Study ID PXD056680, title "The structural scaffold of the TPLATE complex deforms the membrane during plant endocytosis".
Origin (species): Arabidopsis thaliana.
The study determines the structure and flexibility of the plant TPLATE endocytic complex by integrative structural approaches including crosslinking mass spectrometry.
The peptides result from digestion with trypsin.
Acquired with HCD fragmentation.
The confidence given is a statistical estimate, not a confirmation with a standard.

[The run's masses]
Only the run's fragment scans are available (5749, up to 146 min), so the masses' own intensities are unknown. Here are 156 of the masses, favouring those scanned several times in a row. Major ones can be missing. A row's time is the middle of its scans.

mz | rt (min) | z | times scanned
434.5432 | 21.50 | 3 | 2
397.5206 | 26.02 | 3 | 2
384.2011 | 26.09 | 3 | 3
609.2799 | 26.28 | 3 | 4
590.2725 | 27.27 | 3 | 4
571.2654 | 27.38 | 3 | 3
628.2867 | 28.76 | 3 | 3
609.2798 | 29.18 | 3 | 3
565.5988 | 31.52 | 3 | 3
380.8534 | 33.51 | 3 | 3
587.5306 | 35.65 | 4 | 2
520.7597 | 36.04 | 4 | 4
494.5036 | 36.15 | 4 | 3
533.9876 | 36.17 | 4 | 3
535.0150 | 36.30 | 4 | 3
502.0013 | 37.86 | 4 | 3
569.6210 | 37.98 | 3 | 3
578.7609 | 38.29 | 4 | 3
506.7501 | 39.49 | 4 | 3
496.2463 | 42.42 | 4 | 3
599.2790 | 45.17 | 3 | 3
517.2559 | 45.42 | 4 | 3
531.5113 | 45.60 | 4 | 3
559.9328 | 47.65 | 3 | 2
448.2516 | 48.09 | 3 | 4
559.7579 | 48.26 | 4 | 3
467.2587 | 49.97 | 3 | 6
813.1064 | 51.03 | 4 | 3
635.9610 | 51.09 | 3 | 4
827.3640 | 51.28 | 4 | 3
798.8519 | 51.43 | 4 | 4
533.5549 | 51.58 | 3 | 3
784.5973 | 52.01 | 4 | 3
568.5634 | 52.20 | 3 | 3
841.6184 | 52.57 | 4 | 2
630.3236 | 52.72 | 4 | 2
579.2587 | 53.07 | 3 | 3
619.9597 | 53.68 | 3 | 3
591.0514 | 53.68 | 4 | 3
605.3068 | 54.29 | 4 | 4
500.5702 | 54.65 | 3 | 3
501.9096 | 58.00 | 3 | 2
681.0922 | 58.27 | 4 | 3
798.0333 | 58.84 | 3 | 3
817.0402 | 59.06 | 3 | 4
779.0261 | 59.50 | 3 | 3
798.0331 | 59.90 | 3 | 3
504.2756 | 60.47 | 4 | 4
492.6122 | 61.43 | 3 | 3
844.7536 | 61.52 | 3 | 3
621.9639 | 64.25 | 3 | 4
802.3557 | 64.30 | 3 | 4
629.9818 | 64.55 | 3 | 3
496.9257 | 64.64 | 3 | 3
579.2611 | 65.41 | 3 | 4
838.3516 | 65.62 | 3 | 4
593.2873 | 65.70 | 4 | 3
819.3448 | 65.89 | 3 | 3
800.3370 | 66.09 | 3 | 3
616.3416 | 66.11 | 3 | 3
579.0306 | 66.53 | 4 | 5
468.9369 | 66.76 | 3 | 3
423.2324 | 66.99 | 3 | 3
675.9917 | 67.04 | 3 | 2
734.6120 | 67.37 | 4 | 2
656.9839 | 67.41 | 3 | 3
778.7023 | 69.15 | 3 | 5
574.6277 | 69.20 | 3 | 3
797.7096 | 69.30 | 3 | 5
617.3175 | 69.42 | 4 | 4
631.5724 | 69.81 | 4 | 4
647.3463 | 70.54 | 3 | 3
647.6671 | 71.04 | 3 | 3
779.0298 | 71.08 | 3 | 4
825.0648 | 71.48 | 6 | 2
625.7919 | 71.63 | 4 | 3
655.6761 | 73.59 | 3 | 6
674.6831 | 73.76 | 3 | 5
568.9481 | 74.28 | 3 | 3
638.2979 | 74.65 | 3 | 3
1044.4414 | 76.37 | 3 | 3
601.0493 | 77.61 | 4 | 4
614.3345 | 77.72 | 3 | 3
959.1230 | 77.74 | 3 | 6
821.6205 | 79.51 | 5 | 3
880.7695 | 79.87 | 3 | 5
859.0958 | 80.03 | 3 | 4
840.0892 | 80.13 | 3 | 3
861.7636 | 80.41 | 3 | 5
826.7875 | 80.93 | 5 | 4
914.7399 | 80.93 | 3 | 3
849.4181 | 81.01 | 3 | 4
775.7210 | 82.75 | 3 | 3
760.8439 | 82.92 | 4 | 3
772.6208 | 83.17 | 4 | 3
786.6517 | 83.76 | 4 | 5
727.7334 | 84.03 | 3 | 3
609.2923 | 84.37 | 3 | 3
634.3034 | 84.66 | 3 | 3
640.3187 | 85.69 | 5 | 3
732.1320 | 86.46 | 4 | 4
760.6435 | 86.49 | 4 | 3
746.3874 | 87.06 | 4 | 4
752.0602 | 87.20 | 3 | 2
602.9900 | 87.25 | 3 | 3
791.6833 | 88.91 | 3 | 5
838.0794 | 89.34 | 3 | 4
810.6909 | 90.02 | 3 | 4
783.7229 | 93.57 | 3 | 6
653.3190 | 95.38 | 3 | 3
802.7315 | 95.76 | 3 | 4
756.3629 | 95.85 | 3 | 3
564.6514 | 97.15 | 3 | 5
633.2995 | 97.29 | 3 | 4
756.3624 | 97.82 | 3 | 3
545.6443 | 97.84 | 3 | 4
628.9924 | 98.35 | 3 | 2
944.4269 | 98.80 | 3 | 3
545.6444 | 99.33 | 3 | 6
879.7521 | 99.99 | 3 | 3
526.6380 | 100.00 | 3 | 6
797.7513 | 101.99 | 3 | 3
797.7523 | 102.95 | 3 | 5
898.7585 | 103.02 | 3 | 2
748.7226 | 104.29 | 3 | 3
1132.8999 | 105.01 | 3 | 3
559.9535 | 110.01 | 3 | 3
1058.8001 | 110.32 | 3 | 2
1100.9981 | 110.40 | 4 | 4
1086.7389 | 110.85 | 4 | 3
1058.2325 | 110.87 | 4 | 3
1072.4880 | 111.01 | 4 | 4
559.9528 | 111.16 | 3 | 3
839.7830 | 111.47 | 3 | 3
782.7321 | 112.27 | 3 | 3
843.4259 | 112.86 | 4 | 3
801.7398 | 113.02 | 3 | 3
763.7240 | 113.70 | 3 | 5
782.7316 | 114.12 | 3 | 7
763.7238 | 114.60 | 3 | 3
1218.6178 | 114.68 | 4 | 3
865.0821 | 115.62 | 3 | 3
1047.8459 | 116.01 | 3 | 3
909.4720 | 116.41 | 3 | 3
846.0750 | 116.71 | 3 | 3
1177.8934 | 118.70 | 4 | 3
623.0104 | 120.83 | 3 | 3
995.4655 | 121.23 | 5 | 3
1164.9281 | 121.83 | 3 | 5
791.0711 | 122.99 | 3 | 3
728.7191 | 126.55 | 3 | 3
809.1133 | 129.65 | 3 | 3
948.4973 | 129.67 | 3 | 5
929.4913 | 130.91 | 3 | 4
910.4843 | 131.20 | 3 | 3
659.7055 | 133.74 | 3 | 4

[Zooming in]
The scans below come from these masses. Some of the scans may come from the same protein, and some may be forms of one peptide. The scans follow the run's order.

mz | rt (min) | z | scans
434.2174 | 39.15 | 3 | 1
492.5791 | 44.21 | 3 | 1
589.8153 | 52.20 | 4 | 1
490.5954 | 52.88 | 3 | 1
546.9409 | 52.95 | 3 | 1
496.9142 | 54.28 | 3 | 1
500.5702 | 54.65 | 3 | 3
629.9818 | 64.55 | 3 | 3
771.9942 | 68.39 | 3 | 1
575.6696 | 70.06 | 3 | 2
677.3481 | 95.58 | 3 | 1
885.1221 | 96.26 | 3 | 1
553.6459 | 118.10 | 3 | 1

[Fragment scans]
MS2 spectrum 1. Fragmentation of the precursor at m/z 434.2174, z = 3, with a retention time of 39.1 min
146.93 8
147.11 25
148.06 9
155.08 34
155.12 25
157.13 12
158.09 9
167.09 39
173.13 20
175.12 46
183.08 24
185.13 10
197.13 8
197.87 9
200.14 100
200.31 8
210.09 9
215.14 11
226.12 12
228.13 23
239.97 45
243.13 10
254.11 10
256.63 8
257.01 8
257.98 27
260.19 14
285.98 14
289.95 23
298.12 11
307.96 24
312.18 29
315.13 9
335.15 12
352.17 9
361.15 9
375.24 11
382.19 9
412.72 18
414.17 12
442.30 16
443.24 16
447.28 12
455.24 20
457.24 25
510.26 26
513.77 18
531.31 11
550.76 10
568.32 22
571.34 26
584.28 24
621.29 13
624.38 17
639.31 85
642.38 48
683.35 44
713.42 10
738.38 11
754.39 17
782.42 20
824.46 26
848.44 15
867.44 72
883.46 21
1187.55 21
Leading candidate: ISGC[Carbamidomethyl]TVDIGH[Carbamidomethyl]GK - uncertain, 40%
Protein: Actin-related protein 7 (ARP7, Q8L4Y5), if the peptide is right
Peak identities:
147.11  y1
173.13  a2
455.24  y4
550.76  y10(2+)
568.32  y5
683.35  y6
782.42  y7
883.46  y8
1187.55  y11

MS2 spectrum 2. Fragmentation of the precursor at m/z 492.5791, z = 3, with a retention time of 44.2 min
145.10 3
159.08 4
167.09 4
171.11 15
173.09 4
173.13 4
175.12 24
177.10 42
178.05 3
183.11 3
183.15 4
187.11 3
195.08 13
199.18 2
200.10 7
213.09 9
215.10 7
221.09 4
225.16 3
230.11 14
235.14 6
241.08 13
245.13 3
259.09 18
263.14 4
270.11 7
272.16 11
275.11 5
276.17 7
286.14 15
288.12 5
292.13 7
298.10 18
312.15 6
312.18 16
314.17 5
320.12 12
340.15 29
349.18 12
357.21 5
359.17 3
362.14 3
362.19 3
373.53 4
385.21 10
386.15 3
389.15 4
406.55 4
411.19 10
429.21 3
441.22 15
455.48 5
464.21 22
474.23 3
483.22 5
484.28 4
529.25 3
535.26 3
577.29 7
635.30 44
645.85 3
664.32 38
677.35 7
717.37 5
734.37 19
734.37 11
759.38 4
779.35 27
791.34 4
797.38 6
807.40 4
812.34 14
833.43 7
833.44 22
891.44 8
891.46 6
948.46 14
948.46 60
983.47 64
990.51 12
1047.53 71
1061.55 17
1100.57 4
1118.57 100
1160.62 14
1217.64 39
Leading candidate: EEVAVDVVH[Carbamidomethyl]EHR - favoured, 75%
Protein: Uncharacterized protein (AN1_LOCUS24596, A0A5S9YAR6), if the peptide is right
Peak identities:
171.11  internal VA
175.12  y1
187.11  internal VD-28
215.10  internal VD
241.08  b2-18
259.09  b2
286.14  internal AVD
312.18  y2
314.17  internal VDV
340.15  b3-18
359.17  y5-17(2+)
373.53  y9(3+)
385.21  internal VAVD
406.55  y10(3+)
411.19  b4-18
441.22  y3
635.30  y4
734.37  y5
833.44  y6
948.46  y7
1047.53  y8
1118.57  y9
1217.64  y10

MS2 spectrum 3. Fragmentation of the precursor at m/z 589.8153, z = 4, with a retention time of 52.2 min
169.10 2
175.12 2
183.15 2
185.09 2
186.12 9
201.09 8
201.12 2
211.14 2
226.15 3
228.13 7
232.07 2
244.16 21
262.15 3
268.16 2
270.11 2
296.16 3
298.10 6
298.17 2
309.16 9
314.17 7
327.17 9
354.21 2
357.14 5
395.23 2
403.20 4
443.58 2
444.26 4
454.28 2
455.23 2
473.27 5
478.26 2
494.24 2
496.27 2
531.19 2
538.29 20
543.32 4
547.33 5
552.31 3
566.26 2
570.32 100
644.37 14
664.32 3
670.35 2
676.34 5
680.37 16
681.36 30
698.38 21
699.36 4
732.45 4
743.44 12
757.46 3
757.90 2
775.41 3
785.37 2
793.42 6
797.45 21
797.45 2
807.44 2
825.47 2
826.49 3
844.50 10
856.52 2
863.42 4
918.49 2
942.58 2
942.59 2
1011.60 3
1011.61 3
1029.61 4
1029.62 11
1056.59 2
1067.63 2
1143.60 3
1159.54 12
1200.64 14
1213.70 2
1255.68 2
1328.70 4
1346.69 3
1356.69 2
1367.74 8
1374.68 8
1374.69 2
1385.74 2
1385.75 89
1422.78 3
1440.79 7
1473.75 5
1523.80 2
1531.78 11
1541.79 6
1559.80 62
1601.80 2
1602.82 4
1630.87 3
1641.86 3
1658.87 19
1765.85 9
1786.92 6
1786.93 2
Leading candidate: not identified

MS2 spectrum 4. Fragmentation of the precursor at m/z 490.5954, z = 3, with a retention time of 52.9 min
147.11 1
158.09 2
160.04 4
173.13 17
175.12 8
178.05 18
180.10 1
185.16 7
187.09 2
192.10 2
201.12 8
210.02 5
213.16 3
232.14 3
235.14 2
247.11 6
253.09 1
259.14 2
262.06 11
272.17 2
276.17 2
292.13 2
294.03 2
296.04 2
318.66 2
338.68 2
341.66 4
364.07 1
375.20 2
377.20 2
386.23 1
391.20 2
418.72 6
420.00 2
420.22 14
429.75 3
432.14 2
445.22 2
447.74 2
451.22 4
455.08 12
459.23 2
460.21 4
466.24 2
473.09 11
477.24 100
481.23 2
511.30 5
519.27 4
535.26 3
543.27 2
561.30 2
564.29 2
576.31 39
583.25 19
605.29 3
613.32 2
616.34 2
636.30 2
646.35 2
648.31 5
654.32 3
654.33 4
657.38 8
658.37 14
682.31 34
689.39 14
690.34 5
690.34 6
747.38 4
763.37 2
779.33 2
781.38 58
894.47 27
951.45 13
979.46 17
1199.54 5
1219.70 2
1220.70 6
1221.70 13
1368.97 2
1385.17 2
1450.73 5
Leading candidate: [Carbamyl]-STVHDVVLVGGSTR - favoured, 70%
Protein: Heat shock 70 kDa protein 1 (HSP70-1, P22953), if the peptide is right
Peak identities:
158.09  y1-17
173.13  internal TV-28
175.12  y1
185.16  internal VL-28
201.12  internal TV
213.16  internal VL
253.09  internal HD
259.14  y2-17
276.17  y2
341.66  b6(2+)
391.20  b7(2+)
420.22  y4
447.74  b8(2+)
459.23  y5-18
460.21  y5-17
477.24  y5
561.30  y11-18(2+)
576.31  y6
583.25  b5
654.32  a6
682.31  b6
689.39  y7
763.37  b7-18
781.38  b7
894.47  b8

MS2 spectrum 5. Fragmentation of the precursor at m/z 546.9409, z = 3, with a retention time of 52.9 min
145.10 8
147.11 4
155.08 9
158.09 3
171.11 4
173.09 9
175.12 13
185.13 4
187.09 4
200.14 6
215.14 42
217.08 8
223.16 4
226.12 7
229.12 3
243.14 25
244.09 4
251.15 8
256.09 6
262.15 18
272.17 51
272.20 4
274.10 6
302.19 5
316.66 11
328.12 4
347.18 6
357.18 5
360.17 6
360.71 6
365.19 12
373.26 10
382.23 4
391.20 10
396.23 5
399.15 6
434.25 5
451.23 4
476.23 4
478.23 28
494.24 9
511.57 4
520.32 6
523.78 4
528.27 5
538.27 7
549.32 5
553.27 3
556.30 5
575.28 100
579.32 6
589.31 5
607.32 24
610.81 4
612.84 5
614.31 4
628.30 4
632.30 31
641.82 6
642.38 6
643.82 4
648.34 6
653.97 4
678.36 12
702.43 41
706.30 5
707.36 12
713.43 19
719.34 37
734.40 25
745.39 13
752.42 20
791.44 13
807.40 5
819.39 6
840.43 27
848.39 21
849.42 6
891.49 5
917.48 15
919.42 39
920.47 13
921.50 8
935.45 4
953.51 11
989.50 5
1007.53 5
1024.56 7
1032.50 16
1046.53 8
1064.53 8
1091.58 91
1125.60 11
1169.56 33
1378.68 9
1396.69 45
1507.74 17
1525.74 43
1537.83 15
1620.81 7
Leading candidate: LENIHIAESGPSESR - secure, 99%
Protein: Uncharacterized protein F15D2.27 (F15D2.27, Q9C7R5)
Peak identities:
155.08  internal GP
158.09  y1-17
175.12  y1
185.13  internal IA
215.14  a2
217.08  internal ES
223.16  internal IH-28
243.14  b2
244.09  internal EN
251.15  internal IH
256.09  internal ESG-18
262.15  y2
274.10  internal ESG
316.66  y6(2+)
357.18  b3
360.17  y7(2+)
360.71  b6(2+)
365.19  internal NIH
391.20  y3
396.23  b7(2+)
451.23  internal HIAE
478.23  y4
494.24  internal ENIH
523.78  b10-18(2+)
575.28  y5
589.31  b5-18
607.32  b5
632.30  y6
641.82  y12(2+)
719.34  y7
791.44  b7
848.39  y8
919.42  y9
989.50  b9-18
1007.53  b9
1032.50  y10
1046.53  b10-18
1064.53  b10
1169.56  y11
1378.68  y13-18
1396.69  y13
1507.74  y14-18
1525.74  y14

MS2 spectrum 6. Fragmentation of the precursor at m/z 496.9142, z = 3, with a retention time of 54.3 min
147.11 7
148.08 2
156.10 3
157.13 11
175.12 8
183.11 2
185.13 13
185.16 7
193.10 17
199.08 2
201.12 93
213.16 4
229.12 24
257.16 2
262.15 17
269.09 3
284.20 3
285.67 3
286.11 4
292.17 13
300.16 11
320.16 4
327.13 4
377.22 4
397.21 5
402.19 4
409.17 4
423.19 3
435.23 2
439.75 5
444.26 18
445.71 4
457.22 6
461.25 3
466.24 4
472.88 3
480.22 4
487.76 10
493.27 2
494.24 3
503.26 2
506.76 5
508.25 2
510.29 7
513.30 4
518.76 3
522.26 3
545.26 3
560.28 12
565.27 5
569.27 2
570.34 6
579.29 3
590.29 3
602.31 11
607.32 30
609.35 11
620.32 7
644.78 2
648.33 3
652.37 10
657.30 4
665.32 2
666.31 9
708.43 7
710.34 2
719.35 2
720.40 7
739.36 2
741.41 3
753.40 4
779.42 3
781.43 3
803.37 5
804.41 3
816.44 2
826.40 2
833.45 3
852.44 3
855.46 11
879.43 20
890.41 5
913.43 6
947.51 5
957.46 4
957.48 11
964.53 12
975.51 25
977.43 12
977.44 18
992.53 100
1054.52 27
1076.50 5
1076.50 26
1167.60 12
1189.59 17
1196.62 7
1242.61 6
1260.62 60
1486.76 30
Leading candidate: DIALVSSHSAVM[Oxidation]DK - probable, 90%
Protein: Flocculation protein (DUF1296) (At3g07660, Q0WUY5)
Peak identities:
147.11  y1
201.12  a2
229.12  b2
284.20  internal ALV
300.16  b3
402.19  y7(2+)
409.17  y3
445.71  y8(2+)
480.22  y9-18(2+)
666.31  y6
803.37  y7
890.41  y8
913.43  y9-64
977.44  y9
1076.50  y10
1189.59  y11
1196.62  y12-64
1242.61  y12-18
1260.62  y12

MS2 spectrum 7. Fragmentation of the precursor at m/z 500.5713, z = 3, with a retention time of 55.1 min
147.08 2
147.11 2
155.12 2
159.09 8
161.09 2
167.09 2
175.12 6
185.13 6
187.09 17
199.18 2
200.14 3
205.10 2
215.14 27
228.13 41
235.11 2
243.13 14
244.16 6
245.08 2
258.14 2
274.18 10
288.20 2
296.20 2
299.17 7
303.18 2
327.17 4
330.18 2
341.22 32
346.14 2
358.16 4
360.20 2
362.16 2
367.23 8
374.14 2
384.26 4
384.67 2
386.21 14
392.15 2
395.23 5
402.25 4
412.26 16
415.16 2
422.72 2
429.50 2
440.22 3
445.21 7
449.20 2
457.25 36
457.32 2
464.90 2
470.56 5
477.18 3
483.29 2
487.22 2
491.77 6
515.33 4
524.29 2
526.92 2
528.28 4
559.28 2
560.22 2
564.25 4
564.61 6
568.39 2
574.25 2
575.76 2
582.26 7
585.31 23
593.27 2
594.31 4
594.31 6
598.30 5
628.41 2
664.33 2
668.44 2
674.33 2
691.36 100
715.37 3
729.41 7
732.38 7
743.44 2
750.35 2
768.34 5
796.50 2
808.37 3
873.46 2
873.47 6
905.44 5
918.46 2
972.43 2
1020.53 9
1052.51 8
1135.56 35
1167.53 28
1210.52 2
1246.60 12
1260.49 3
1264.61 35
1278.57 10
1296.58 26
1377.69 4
Leading candidate: SGHQTAWFGAPGQR - probable, 90%
Protein: Uncharacterized protein F15D2.27 (F15D2.27, Q9C7R5)
Peak identities:
159.09  imm W
175.12  y1
303.18  y2
360.20  y3
384.67  b7(2+)
440.22  y4-17
449.20  b8-18(2+)
457.25  y4
528.28  y5
564.25  b6-18
582.26  b6
585.31  y6
732.38  y7
768.34  b7
918.46  y8
972.43  b9

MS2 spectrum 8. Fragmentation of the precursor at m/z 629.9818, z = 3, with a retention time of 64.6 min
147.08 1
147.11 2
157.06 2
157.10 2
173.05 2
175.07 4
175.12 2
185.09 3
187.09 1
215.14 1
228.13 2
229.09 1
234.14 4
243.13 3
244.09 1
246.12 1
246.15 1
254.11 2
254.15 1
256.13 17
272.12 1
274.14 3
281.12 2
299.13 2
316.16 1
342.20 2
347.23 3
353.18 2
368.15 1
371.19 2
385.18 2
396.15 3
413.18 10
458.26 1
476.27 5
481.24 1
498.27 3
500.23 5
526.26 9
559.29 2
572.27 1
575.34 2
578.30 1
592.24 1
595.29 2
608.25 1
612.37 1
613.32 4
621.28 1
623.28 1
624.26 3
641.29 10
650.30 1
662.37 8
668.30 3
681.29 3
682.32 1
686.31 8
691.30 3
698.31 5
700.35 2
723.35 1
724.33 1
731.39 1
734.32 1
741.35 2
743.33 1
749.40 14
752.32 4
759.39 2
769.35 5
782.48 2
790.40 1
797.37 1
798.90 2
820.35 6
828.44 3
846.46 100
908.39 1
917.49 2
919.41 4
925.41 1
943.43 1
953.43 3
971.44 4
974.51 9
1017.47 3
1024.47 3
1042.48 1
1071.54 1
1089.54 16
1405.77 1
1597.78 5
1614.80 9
Leading candidate: SSVPSNNIDGAPSSVELSK - secure, 99%
Protein: Flocculation protein (DUF1296) (At3g07660, Q0WUY5)
Peak identities:
147.08  a2
147.11  y1
157.06  b2-18
157.10  internal PS-28
173.05  internal DG
175.07  b2
185.09  internal PS
215.14  internal EL-28
228.13  internal NI
229.09  internal NN
234.14  y2
243.13  internal EL
244.09  internal DGA
254.11  internal PSS-18
256.13  b3-18
272.12  internal PSS
274.14  b3
281.12  internal PSN-18
299.13  internal PSN
342.20  internal VEL
347.23  y3
353.18  b4-18
371.19  b4
413.18  internal PSNN
458.26  y4-18
476.27  y4
500.23  internal PSSVE
526.26  internal PSNNI
572.27  b6
575.34  y5
613.32  internal PSSVEL
641.29  internal PSNNID
662.37  y6
668.30  b7-18
686.31  b7
731.39  y7-18
749.40  y7
798.90  y16-18(2+)
828.44  y8-18
846.46  y8
917.49  y9
953.43  b10-18
971.44  b10
974.51  y10
1024.47  b11-18
1042.48  b11
1071.54  y11-18
1089.54  y11
1597.78  y16-17
1614.80  y16

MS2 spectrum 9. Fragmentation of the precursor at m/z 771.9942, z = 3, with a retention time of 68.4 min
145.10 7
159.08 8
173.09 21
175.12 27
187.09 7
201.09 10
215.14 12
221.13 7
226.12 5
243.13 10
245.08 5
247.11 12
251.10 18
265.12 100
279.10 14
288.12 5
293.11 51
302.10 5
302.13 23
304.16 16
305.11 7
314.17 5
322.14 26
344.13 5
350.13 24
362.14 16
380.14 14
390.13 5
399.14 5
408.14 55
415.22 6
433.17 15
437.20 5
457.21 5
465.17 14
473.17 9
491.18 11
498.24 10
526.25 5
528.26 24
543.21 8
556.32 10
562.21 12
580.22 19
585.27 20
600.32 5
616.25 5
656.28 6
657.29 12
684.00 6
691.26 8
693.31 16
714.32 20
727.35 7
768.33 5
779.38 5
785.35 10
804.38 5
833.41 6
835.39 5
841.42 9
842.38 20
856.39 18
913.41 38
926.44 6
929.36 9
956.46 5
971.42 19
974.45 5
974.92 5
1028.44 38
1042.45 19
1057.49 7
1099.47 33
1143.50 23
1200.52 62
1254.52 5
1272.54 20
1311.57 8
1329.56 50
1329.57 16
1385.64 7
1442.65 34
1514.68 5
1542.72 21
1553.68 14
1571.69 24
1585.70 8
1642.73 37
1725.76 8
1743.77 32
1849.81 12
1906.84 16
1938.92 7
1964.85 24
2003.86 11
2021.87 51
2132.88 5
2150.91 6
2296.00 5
Leading candidate: no confident match

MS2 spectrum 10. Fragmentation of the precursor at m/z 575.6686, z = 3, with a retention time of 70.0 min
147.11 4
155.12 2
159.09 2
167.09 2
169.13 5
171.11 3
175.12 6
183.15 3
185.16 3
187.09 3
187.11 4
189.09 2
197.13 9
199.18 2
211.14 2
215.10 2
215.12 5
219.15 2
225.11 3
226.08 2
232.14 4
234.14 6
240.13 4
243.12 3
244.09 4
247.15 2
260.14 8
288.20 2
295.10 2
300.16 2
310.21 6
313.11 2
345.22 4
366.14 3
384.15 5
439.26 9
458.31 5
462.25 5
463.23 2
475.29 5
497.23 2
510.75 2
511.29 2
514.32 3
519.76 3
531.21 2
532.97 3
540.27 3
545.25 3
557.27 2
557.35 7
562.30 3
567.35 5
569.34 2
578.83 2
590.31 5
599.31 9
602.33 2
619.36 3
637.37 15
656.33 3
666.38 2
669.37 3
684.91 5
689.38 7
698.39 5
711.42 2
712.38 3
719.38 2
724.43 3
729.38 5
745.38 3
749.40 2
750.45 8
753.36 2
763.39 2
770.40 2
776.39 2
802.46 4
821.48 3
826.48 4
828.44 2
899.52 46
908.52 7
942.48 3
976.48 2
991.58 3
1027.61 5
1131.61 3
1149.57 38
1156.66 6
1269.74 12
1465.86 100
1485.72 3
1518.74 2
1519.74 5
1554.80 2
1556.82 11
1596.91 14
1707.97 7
Leading candidate: KMPVLEKPLVDQLSK - secure, 99%
Protein: Calcium-binding EF hand family protein (AN1_LOCUS2300, A0A654ECX6)
Peak identities:
147.11  y1
169.13  internal PV-28
183.15  internal PL-28
187.11  internal VD-28
197.13  internal PV
211.14  internal PL
215.10  internal VD
234.14  y2
243.12  b2-17
244.09  internal DQ
260.14  b2
310.21  internal PVL
439.26  internal PVLE
475.29  y4
514.32  y9(2+)
532.97  y14(3+)
567.35  internal PVLEK
569.34  b5
578.83  y10(2+)
590.31  y5
684.91  y12(2+)
689.38  y6
698.39  b6
724.43  y13-18(2+)
802.46  y7
826.48  b7
899.52  y8
1027.61  y9
1156.66  y10
1269.74  y11
1465.86  y13
1596.91  y14

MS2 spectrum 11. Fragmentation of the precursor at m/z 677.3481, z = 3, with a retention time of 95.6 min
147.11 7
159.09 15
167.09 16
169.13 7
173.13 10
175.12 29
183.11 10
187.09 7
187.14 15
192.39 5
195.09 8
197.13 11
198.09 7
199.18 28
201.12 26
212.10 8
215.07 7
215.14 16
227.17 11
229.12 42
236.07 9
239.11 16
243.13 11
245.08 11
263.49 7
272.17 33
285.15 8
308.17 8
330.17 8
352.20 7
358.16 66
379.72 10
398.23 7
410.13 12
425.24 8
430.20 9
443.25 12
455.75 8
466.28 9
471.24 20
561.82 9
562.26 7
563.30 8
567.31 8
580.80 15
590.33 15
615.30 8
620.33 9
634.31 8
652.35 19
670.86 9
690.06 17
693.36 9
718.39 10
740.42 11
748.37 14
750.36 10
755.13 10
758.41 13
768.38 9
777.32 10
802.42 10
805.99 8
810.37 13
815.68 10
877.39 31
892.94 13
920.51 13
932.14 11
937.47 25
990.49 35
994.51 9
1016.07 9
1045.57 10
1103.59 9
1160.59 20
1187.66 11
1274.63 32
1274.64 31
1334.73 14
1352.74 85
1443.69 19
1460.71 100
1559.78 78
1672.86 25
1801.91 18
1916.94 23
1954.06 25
Leading candidate: LDEIVWNGLLENTDKDR - secure, 99%
Protein: Coatomer subunit zeta (AT9943_LOCUS1327, A0A7G2DVM6)
Peak identities:
159.09  imm W
175.12  y1
199.18  internal LL-28
201.12  a2
215.14  internal EI-28
227.17  internal LL
229.12  b2
243.13  internal EI
245.08  internal DE
285.15  internal NGL
330.17  a3
358.16  b3
430.20  y7-18(2+)
443.25  a4
471.24  b4
580.80  y10(2+)
634.31  y5
748.37  y6
877.39  y7
892.94  y15-17(2+)
990.49  y8
1160.59  y10
1274.64  y11
1443.69  y12-17
1460.71  y12
1559.78  y13
1672.86  y14
1801.91  y15
1916.94  y16

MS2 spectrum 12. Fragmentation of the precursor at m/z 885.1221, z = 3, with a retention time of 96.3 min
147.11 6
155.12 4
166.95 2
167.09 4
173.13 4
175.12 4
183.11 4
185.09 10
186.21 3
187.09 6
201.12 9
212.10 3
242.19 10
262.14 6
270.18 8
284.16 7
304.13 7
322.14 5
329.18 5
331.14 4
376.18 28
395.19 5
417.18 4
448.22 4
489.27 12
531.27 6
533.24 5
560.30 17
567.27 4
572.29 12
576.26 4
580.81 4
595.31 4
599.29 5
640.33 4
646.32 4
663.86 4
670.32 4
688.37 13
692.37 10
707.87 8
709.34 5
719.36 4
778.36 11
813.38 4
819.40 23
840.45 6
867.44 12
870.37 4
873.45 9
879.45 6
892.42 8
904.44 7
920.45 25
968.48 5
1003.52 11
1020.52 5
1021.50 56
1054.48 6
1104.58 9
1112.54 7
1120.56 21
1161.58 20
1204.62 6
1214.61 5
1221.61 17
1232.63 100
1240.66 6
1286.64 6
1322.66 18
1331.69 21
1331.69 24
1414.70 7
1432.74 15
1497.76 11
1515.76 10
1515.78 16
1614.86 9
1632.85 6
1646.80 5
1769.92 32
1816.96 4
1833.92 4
Leading candidate: SSFLTRPDVTGAVTTVTTMQAINDK - secure, 99%
Protein: Nuclear transport factor 2 (NTF2, Q9FME2)
Peak identities:
147.11  y1
173.13  internal VT-28
183.11  internal VT-18
201.12  internal VT
262.14  y2
304.13  b3-18
322.14  b3
329.18  internal VTGA
331.14  internal MQA
376.18  y3
489.27  y4
560.30  y5
572.29  b11-18(2+)
688.37  y6
692.37  b6
707.87  b14-18(2+)
819.40  y7
879.45  prec-17(3+)
904.44  b8
920.45  y8
1003.52  b9
1021.50  y9
1104.58  b10
1120.56  y10
1161.58  b11
1204.62  a12
1214.61  b12-18
1221.61  y11
1232.63  b12
1322.66  y12
1331.69  b13
1432.74  b14
1515.78  b15-18
1614.86  b16-18
1632.85  b16

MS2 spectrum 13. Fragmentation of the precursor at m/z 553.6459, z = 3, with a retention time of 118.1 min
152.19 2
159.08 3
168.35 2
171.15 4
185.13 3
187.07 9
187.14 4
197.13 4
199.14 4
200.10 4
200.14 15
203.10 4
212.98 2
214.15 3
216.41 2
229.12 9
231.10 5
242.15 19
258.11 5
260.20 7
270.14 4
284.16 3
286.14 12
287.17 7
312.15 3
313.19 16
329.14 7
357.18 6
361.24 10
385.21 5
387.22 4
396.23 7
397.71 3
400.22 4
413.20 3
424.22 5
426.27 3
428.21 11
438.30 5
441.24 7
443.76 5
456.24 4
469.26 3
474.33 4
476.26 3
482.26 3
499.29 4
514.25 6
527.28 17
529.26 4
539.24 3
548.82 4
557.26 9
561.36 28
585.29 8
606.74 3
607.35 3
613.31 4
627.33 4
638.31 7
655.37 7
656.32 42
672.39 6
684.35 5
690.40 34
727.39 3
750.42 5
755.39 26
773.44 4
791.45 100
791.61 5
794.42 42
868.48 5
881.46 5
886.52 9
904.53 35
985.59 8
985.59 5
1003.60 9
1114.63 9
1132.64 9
Leading candidate: AAGEVVEVLTESLTLK - secure, 99%
Protein: Protein RRC1 (RRC1, Q9C5J3) (or a close relative)
Peak identities:
159.08  internal GE-28
171.15  internal VV-28
187.07  internal GE
199.14  internal VV
200.10  b3
203.10  internal TE-28
229.12  internal EV
231.10  internal TE
258.11  internal AGE
260.20  y2
286.14  internal GEV
329.14  b4
357.18  internal AGEV
361.24  y3
385.21  internal GEVV
387.22  y7-18(2+)
396.23  y7(2+)
400.22  a5
428.21  b5
443.76  y8-18(2+)
474.33  y4
499.29  a6
527.28  b6
561.36  y5
607.35  y11-18(2+)
638.31  b7-18
656.32  b7
672.39  y6-18
690.40  y6
727.39  a8
755.39  b8
773.44  y7-18
791.45  y7
868.48  b9
886.52  y8-18
904.53  y8
985.59  y9-18
1003.60  y9
1114.63  y10-18
1132.64  y10

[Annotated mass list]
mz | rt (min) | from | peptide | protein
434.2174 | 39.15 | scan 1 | ISGC[Carbamidomethyl]TVDIGH[Carbamidomethyl]GK (only a guess) | ARP7, if the peptide is right
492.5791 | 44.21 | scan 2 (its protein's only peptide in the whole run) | EEVAVDVVH[Carbamidomethyl]EHR (uncertain) | Uncharacterized protein (A0A5S9YAR6), if the peptide is right (rests on one peptide)
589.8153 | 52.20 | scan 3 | not assigned | -
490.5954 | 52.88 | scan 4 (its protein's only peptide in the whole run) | [Carbamyl]-STVHDVVLVGGSTR (uncertain) | HSP70-1, if the peptide is right (rests on one peptide)
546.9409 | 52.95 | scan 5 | LENIHIAESGPSESR | F15D2.27
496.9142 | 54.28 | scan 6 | DIALVSSHSAVM[Oxidation]DK | Flocculation protein (DUF1296) (Q0WUY5)
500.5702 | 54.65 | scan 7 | SGHQTAWFGAPGQR | F15D2.27
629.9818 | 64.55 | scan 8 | SSVPSNNIDGAPSSVELSK | Flocculation protein (DUF1296) (Q0WUY5)
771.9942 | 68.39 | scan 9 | not assigned | -
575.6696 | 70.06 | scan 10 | KMPVLEKPLVDQLSK | Calcium-binding EF hand family protein (A0A654ECX6)
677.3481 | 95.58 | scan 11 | LDEIVWNGLLENTDKDR | Coatomer subunit zeta (A0A7G2DVM6)
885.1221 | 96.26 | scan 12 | SSFLTRPDVTGAVTTVTTMQAINDK | NTF2
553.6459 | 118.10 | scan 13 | AAGEVVEVLTESLTLK | RRC1 (or a close relative)

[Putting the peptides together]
- Scans 5 and 7: 2 peptides of Uncharacterized protein F15D2.27 (F15D2.27, Q9C7R5). These scans cover residues 206-219 and 306-320 of its 858 residues.
- Scans 6 and 8: 2 peptides of Flocculation protein (DUF1296) (At3g07660, Q0WUY5). These scans cover residues 138-151 and 181-199 of its 841 residues.